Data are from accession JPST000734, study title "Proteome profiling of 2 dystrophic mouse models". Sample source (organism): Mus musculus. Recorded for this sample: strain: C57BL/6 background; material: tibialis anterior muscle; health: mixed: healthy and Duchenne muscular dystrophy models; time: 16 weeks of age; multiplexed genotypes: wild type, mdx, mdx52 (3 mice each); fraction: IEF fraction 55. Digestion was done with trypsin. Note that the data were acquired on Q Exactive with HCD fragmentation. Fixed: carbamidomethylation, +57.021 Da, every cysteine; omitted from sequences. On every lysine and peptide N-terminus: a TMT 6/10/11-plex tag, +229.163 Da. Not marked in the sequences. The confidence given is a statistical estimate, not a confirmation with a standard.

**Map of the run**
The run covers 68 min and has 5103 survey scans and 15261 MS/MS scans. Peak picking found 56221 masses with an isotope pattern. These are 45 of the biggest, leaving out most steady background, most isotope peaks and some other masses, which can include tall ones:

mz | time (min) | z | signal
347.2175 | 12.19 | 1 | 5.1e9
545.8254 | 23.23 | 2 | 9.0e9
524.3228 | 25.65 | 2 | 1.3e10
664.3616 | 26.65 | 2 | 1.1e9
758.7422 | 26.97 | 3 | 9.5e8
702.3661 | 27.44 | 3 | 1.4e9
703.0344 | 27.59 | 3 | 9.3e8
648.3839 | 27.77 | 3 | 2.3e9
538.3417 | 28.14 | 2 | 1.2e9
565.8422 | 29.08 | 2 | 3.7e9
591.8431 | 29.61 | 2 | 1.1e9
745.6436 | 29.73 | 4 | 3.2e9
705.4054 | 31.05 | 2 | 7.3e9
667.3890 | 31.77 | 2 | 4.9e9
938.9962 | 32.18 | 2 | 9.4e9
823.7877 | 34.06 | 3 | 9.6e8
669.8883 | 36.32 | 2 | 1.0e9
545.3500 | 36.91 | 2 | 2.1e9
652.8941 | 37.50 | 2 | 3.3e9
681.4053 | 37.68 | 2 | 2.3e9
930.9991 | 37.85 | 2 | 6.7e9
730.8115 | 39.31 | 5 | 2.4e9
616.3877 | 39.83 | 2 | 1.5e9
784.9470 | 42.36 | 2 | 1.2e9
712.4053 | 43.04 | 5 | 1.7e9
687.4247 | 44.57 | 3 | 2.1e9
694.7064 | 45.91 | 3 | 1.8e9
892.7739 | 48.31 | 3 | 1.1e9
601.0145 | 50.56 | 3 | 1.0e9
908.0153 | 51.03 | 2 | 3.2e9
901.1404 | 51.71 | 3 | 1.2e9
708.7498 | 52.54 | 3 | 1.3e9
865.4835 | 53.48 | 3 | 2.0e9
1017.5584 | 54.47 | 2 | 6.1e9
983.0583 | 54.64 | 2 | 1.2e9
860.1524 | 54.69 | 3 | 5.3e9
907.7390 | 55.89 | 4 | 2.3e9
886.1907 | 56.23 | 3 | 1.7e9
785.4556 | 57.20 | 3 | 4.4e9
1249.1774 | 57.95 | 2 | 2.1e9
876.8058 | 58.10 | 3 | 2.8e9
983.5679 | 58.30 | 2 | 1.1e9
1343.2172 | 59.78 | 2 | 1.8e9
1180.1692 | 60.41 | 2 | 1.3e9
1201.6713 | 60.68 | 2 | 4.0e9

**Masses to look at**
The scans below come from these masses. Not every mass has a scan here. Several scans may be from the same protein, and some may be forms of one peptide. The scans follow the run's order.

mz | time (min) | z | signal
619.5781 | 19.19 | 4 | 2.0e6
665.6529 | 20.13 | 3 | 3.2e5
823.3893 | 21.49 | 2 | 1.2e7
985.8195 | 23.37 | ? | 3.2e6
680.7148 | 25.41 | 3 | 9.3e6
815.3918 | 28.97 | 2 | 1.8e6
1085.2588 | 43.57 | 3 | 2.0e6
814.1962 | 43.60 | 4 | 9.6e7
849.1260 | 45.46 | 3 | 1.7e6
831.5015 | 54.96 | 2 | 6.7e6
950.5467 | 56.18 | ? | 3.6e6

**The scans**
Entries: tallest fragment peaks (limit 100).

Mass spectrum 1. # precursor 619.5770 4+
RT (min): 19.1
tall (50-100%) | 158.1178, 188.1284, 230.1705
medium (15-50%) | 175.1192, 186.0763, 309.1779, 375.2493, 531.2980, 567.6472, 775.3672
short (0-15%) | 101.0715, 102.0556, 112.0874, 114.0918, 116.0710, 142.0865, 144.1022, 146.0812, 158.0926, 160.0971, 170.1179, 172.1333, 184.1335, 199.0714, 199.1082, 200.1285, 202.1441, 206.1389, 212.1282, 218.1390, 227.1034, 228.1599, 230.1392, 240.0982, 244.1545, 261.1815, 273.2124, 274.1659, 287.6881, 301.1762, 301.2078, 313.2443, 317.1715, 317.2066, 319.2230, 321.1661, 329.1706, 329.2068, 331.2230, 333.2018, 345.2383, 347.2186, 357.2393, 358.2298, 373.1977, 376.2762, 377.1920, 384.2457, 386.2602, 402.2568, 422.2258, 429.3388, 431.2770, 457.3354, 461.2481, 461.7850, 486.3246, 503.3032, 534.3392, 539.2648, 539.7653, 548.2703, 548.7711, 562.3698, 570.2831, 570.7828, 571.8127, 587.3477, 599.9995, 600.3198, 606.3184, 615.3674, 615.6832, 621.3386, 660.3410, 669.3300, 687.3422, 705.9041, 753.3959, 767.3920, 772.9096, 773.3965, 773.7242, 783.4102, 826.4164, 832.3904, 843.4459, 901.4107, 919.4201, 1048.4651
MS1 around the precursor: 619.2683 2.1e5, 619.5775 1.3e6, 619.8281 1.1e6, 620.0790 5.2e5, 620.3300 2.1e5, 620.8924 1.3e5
Top candidate: ATEEDGSEQKVPEATNRR, 0.99
Annotated peaks: 175.1192 y1 | 331.2230 y2 | 309.1779 y5++ | 843.4459 y7 | 422.2258 y7++ | 567.6472 y13+++ | 301.2078 b1 | 402.2568 b2 | 531.2980 b3 | 660.3410 b4 | 775.3672 b5 | 832.3904 b6 | 919.4201 b7 | 1048.4651 b8 | 767.3920 b10++ | 158.0926 y1-NH3 | 600.3198 y5-NH3 | 826.4164 y7-NH3 | 705.9041 y10-NH3++ | 384.2457 b2-H2O | 901.4107 b7-H2O | 273.2124 a1 | 503.3032 a3 | 615.3674 internal EQK | 669.3300 internal PEATNR | 101.0715 immonium Q | 102.0556 immonium E | 112.0874 immonium R-NH3 | 230.1705 tag ion

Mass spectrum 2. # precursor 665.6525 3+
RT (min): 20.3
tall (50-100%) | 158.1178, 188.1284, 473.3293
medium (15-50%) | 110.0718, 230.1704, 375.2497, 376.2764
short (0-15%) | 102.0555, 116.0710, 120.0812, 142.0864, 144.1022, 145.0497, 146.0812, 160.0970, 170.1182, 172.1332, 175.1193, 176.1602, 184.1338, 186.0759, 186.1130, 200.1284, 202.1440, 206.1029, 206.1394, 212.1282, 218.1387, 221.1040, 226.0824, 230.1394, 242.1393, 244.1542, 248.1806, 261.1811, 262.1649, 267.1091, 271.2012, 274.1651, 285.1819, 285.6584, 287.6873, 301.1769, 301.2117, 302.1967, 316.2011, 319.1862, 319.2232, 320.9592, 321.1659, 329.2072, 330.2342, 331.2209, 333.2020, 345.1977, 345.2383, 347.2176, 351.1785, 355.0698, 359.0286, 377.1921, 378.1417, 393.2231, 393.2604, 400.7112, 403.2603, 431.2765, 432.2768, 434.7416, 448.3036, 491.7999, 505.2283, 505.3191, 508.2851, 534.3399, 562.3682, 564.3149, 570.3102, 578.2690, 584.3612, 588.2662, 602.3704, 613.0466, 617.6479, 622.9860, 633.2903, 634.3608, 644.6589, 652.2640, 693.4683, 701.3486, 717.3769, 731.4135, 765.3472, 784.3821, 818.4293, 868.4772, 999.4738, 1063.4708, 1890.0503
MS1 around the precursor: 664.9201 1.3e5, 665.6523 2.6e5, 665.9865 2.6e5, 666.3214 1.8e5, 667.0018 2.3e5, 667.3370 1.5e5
Top candidate: DCM[Oxidation]LM[Oxidation]SQHEEPK, 0.99
Annotated peaks: 376.2764 y1 | 473.3293 y2 | 602.3704 y3 | 731.4135 y4 | 868.4772 y5 | 434.7416 y5++ | 345.1977 b1 | 505.2283 b2 | 652.2640 b3 | 765.3472 b4 | 584.3612 y3-H2O | 588.2662 b3-CH4SO | 701.3486 b4-CH4SO | 1063.4708 b7-CH4SO | 102.0555 immonium E | 110.0718 immonium H | 230.1704 tag ion

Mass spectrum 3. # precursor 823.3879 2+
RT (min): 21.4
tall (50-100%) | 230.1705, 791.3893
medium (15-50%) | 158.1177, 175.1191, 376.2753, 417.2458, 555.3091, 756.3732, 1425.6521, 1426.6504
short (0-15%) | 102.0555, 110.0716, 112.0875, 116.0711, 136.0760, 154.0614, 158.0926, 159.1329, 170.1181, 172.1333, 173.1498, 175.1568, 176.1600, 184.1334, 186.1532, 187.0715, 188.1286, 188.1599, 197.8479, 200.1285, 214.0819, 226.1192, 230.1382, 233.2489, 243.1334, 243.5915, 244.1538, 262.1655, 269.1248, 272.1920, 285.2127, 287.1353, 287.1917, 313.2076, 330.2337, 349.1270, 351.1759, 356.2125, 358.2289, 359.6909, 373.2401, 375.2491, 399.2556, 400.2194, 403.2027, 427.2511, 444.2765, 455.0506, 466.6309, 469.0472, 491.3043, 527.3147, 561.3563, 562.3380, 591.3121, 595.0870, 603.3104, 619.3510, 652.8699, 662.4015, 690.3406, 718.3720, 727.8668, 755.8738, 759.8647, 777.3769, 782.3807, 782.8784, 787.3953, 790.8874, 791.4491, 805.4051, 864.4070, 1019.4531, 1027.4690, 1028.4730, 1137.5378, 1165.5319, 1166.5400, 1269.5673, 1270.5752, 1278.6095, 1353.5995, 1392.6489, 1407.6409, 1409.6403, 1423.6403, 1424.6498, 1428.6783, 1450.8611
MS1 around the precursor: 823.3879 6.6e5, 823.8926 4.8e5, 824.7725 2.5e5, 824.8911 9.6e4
Top candidate: M[Oxidation]NQYSSSGELER, 0.90
Annotated peaks: 175.1191 y1 | 417.2458 y3 | 603.3104 y5 | 690.3406 y6 | 777.3769 y7 | 864.4070 y8 | 1027.4690 y9 | 1269.5673 y11 | 158.0926 y1-NH3 | 287.1353 y2-NH3 | 400.2194 y3-NH3 | 427.2511 b2-CH4SO | 555.3091 b3-CH4SO | 718.3720 b4-CH4SO | 805.4051 b5-CH4SO | 1165.5319 b9-CH4SO | 1278.6095 b10-CH4SO | 591.3121 a3 | 791.3893 parent-CH4SO++ | 102.0555 immonium E | 112.0875 immonium R-NH3 | 136.0760 immonium Y | 230.1705 tag ion | 1028.4730 y9 13C | 1166.5400 b9-CH4SO 13C

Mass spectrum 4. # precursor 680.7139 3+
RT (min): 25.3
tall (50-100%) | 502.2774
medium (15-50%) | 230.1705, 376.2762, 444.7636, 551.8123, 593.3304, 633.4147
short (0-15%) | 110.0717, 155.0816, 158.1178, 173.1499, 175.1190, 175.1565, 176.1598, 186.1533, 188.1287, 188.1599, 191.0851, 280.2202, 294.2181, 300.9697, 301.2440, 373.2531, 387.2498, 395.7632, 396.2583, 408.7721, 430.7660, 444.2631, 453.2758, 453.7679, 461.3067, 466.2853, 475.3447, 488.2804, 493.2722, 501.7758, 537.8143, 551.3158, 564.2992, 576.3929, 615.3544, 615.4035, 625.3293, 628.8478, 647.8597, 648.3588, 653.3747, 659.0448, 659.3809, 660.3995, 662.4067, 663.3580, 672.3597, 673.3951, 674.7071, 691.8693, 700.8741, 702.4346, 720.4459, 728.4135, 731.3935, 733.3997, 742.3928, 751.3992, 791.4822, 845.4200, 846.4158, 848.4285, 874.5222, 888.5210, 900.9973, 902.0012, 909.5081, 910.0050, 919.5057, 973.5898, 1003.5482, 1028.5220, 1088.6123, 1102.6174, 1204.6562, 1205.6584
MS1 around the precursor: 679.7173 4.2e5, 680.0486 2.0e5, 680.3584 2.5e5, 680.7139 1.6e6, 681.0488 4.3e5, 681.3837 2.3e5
Top candidate: KGEDDVM[Oxidation]ASGTVK, 0.99
Annotated peaks: 376.2762 y1 | 475.3447 y2 | 576.3929 y3 | 633.4147 y4 | 720.4459 y5 | 791.4822 y6 | 294.2181 b1++ | 387.2498 b3++ | 888.5210 b4 | 444.7636 b4++ | 1003.5482 b5 | 502.2774 b5++ | 1102.6174 b6 | 551.8123 b6++ | 625.3293 b7++ | 615.4035 y4-H2O | 702.4346 y5-H2O | 874.5222 y7-CH4SO | 973.5898 y8-CH4SO | 1088.6123 y9-CH4SO | 493.2722 b5-H2O++ | 659.3809 parent-CH4SO+++ | 674.7071 parent-H2O+++ | 230.1705 tag ion

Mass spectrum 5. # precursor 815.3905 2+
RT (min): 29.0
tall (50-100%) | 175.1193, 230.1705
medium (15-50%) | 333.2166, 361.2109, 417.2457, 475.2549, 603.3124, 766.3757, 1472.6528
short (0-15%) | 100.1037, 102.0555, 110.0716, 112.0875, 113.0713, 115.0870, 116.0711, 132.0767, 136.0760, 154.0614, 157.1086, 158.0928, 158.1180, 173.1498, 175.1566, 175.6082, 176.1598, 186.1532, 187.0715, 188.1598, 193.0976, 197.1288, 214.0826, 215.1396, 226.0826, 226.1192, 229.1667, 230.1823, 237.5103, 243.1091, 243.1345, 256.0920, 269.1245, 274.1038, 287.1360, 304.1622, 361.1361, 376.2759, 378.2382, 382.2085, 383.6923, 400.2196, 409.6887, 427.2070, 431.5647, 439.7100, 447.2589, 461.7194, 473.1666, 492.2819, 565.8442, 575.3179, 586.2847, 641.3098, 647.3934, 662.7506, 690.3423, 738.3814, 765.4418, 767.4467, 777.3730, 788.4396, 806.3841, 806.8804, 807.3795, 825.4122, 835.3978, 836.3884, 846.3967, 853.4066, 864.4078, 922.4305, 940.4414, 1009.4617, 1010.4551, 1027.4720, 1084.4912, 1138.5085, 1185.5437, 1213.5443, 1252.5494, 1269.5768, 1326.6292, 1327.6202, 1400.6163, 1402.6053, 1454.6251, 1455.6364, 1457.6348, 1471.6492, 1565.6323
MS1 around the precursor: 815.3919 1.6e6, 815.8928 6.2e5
Relative to scan 3, this peptide measures about 15.99 Da lighter. Shared peaks include scan 3's y1, y3, y6, y7, y8 and y11.
Top candidate: MNQYSSSGELER, 0.99
Annotated peaks: 175.1193 y1 | 304.1622 y2 | 417.2457 y3 | 690.3423 y6 | 777.3730 y7 | 864.4078 y8 | 1269.5768 y11 | 361.2109 b1 | 475.2549 b2 | 603.3124 b3 | 766.3757 b4 | 853.4066 b5 | 940.4414 b6 | 1027.4720 b7 | 1084.4912 b8 | 1213.5443 b9 | 1326.6292 b10 | 157.1086 y1-H2O | 158.0928 y1-NH3 | 287.1360 y2-NH3 | 400.2196 y3-NH3 | 846.3967 y8-H2O | 1138.5085 y10-NH3 | 1252.5494 y11-NH3 | 586.2847 b3-NH3 | 835.3978 b5-H2O | 836.3884 b5-NH3 | 922.4305 b6-H2O | 1009.4617 b7-H2O | 1010.4551 b7-NH3 | 333.2166 a1 | 447.2589 a2 | 575.3179 a3 | 738.3814 a4 | 825.4122 a5 | 1185.5437 a9 | 806.3841 parent-H2O++ | 806.8804 parent-NH3++ | 187.0715 internal GE | 215.1396 internal EL-CO | 243.1091 internal NQ | 243.1345 internal EL | 256.0920 internal SGE-H2O | 274.1038 internal SGE | 361.1361 internal SSGE | 102.0555 immonium E | 112.0875 immonium R-NH3 | 136.0760 immonium Y | 230.1705 tag ion | 807.3795 parent-NH3++ 13C

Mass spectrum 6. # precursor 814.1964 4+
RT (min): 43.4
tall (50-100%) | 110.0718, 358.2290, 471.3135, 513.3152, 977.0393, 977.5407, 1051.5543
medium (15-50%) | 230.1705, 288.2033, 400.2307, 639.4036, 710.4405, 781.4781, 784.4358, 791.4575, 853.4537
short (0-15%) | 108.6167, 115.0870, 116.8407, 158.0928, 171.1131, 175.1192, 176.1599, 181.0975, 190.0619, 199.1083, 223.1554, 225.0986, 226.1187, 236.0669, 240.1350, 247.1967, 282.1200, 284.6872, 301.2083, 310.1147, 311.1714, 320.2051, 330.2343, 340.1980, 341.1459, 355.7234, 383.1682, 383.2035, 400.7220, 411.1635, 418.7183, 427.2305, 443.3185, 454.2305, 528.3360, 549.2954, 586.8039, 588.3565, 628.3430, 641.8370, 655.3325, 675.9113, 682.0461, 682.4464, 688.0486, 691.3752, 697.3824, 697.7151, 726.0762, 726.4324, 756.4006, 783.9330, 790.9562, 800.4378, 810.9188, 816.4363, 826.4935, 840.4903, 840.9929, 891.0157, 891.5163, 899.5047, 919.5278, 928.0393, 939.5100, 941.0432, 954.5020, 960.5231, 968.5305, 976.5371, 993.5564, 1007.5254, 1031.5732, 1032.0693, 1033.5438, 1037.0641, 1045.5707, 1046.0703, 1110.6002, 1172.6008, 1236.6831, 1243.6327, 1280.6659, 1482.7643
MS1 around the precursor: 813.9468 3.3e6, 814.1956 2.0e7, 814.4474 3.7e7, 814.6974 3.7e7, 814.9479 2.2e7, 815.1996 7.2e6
Top candidate: QLPAAAPDKTEVTGDHIPTPQDLPQR, 0.99
Annotated peaks: 175.1192 y1 | 400.2307 y3 | 513.3152 y4 | 628.3430 y5 | 756.4006 y6 | 853.4537 y7 | 427.2305 y7++ | 954.5020 y8 | 1051.5543 y9 | 358.2290 b1 | 471.3135 b2 | 639.4036 b4 | 710.4405 b5 | 781.4781 b6 | 993.5564 b8 | 675.9113 b9++ | 726.4324 b10++ | 790.9562 b11++ | 840.4903 b12++ | 891.0157 b13++ | 919.5278 b14++ | 977.0393 b15++ | 1045.5707 b16++ | 697.3824 b16+++ | 158.0928 y1-NH3 | 383.2035 y3-NH3 | 418.7183 y7-NH3++ | 1033.5438 y9-H2O | 976.5371 b8-NH3 | 968.5305 b15-NH3++ | 1037.0641 b16-NH3++ | 330.2343 a1 | 443.3185 a2 | 682.4464 a5 | 171.1131 internal PT-CO | 181.0975 internal PT-H2O | 199.1083 internal PT | 226.1187 internal PQ | 240.1350 internal PAA | 310.1147 internal GDH | 311.1714 internal PAAA | 341.1459 internal PQD | 411.1635 internal TGDH | 454.2305 internal PQDL | 588.3565 internal KTE | 800.4378 internal PDKTE | 899.5047 internal PDKTEV | 110.0718 immonium H | 230.1705 tag ion | 697.7151 b16+++ 13C | 791.4575 b11++ 13C | 840.9929 b12++ 13C | 891.5163 b13++ 13C | 977.5407 b15++ 13C | 1046.0703 b16++ 13C

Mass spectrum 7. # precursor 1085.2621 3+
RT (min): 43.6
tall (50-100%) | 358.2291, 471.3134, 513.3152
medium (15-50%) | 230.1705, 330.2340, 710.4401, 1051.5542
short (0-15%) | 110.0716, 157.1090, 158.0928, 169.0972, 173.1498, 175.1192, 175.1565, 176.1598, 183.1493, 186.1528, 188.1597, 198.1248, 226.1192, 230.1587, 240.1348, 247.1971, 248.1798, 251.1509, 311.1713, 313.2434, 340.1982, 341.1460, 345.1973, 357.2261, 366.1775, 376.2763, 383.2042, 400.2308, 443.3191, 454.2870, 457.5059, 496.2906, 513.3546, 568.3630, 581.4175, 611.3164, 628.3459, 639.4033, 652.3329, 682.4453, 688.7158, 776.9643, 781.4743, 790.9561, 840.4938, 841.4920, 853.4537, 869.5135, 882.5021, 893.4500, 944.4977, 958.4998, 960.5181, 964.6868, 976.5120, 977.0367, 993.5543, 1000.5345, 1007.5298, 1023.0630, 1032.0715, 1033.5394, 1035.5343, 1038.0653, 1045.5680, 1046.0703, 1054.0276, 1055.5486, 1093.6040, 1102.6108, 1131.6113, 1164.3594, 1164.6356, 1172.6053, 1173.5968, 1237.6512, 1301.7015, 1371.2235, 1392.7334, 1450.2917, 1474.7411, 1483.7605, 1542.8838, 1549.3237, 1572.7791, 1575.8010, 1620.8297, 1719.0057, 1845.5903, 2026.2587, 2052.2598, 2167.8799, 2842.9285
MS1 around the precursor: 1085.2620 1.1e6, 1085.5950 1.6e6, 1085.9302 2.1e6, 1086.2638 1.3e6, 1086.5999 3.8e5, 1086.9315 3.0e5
Same neutral mass as scan 6, in a different charge state and at about the same time. Recurring here: that scan's b15++, b16++, y1, y3, y4, y5, y7 and y9.
Top candidate: QLPAAAPDKTEVTGDHIPTPQDLPQR, 0.99
Annotated peaks: 175.1192 y1 | 400.2308 y3 | 513.3152 y4 | 628.3459 y5 | 853.4537 y7 | 1051.5542 y9 | 1164.6356 y10 | 1301.7015 y11 | 358.2291 b1 | 471.3134 b2 | 568.3630 b3 | 639.4033 b4 | 710.4401 b5 | 781.4743 b6 | 993.5543 b8 | 790.9561 b11++ | 840.4938 b12++ | 977.0367 b15++ | 1045.5680 b16++ | 1371.2235 b22++ | 157.1090 y1-H2O | 158.0928 y1-NH3 | 383.2042 y3-NH3 | 496.2906 y4-NH3 | 611.3164 y5-NH3 | 1033.5394 y9-H2O | 893.4500 y16-NH3++ | 454.2870 b2-NH3 | 882.5021 b13-NH3++ | 1093.6040 b17-NH3++ | 330.2340 a1 | 443.3191 a2 | 682.4453 a5 | 169.0972 internal PA | 198.1248 internal PQ-CO | 226.1192 internal PQ | 240.1348 internal PAA | 251.1509 internal HI | 311.1713 internal PAAA | 341.1460 internal PQD | 366.1775 internal DHI | 652.3329 internal PTPQDL | 110.0716 immonium H | 230.1705 tag ion | 1046.0703 b16++ 13C

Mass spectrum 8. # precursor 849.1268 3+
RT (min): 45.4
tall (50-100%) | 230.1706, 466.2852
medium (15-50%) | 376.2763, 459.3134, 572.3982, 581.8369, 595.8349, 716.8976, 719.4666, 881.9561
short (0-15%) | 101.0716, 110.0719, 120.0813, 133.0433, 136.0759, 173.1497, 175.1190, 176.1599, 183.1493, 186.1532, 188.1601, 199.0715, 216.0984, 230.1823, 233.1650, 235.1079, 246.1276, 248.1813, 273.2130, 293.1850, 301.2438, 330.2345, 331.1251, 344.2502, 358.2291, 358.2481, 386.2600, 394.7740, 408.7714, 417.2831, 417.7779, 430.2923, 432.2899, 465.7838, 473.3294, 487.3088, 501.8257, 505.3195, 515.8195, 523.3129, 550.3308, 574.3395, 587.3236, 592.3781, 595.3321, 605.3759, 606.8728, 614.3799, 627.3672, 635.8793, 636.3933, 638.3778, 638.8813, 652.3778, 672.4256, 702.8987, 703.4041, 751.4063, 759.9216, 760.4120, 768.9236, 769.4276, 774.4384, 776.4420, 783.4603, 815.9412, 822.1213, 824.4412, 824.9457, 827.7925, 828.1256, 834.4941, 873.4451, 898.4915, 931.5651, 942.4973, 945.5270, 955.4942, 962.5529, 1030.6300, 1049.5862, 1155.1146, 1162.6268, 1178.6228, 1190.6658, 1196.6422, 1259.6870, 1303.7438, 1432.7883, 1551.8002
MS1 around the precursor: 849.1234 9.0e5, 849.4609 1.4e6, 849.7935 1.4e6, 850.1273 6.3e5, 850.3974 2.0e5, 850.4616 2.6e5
Top candidate: QKTDVCLESQDFLM[Oxidation]K, 0.99
Annotated peaks: 376.2763 y1 | 523.3129 y2 | 636.3933 y3 | 783.4603 y4 | 898.4915 y5 | 358.2291 b1 | 358.2481 b2++ | 408.7714 b3++ | 931.5651 b4 | 466.2852 b4++ | 1030.6300 b5 | 515.8195 b5++ | 1190.6658 b6 | 595.8349 b6++ | 1303.7438 b7 | 652.3778 b7++ | 1432.7883 b8 | 716.8976 b8++ | 760.4120 b9++ | 824.4412 b10++ | 881.9561 b11++ | 955.4942 b12++ | 459.3134 y2-CH4SO | 572.3982 y3-CH4SO | 719.4666 y4-CH4SO | 834.4941 y5-CH4SO | 962.5529 y6-CH4SO | 1049.5862 y7-CH4SO | 1178.6228 y8-CH4SO | 587.3236 b6-NH3++ | 751.4063 b9-H2O++ | 873.4451 b11-NH3++ | 330.2345 a1 | 827.7925 parent-CH4SO+++ | 216.0984 internal SQ | 331.1251 internal SQD | 574.3395 internal KTD | 101.0716 immonium Q | 120.0813 immonium F | 133.0433 immonium C(cam) | 230.1706 tag ion | 824.9457 b10++ 13C | 828.1256 parent-CH4SO+++ 13C

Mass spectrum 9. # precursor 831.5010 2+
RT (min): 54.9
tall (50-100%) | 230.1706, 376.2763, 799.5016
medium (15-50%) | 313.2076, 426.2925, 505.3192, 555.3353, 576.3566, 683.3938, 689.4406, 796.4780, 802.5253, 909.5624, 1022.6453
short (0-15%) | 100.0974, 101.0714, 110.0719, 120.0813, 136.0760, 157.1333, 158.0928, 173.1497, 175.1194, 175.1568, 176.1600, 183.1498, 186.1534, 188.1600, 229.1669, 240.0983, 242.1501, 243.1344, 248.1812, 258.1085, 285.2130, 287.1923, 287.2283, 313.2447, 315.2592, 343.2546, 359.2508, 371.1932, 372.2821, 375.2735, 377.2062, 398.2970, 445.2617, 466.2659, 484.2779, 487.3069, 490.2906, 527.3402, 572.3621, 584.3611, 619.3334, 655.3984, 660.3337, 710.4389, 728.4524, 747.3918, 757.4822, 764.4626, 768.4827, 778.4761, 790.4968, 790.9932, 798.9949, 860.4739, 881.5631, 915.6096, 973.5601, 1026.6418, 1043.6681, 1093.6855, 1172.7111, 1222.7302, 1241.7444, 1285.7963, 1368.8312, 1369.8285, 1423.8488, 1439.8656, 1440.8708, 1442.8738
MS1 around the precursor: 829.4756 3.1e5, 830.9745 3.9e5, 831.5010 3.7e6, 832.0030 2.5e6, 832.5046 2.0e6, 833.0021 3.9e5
Top candidate: M[Oxidation]LEQLLLAEK, 0.99
Annotated peaks: 376.2763 y1 | 505.3192 y2 | 576.3566 y3 | 689.4406 y4 | 802.5253 y5 | 915.6096 y6 | 1043.6681 y7 | 1172.7111 y8 | 1285.7963 y9 | 377.2062 b1 | 490.2906 b2 | 619.3334 b3 | 747.3918 b4 | 860.4739 b5 | 973.5601 b6 | 359.2508 y1-NH3 | 487.3069 y2-H2O | 1026.6418 y7-NH3 | 426.2925 b2-CH4SO | 555.3353 b3-CH4SO | 683.3938 b4-CH4SO | 796.4780 b5-CH4SO | 909.5624 b6-CH4SO | 1022.6453 b7-CH4SO | 1093.6855 b8-CH4SO | 1222.7302 b9-CH4SO | 799.5016 parent-CH4SO++ | 371.1932 internal LEQ | 484.2779 internal LEQL | 101.0714 immonium Q | 230.1706 tag ion

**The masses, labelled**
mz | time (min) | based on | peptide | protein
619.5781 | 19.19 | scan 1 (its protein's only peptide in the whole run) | ATEEDGSEQKVPEATNRR | Serpinc1 (rests on one peptide)
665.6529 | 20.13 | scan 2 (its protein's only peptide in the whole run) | DCM[Oxidation]LM[Oxidation]SQHEEPK | Ipo11 (rests on one peptide)
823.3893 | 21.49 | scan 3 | M[Oxidation]NQYSSSGELER | Xirp2
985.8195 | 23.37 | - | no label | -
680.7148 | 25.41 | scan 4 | KGEDDVM[Oxidation]ASGTVK | Filip1
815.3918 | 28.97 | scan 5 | MNQYSSSGELER | Xirp2
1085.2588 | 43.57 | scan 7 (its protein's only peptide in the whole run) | QLPAAAPDKTEVTGDHIPTPQDLPQR | Arpp19 (rests on one peptide)
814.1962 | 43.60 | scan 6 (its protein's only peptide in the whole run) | QLPAAAPDKTEVTGDHIPTPQDLPQR | Arpp19 (rests on one peptide)
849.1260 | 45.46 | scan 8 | QKTDVCLESQDFLM[Oxidation]K | Xirp2
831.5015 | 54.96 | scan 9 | M[Oxidation]LEQLLLAEK | Filip1
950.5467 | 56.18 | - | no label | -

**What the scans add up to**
- Scans 3, 5 and 8: 2 peptides of Xin actin-binding repeat-containing protein 2 (Xirp2, Q4U4S6). These scans cover residues 1985-1999 and 2178-2189 of its 3784 residues.
- Scans 4 and 9: 2 peptides of Filamin-A-interacting protein 1 (Filip1, Q9CS72). These scans cover residues 44-56 and 165-174 of its 1214 residues.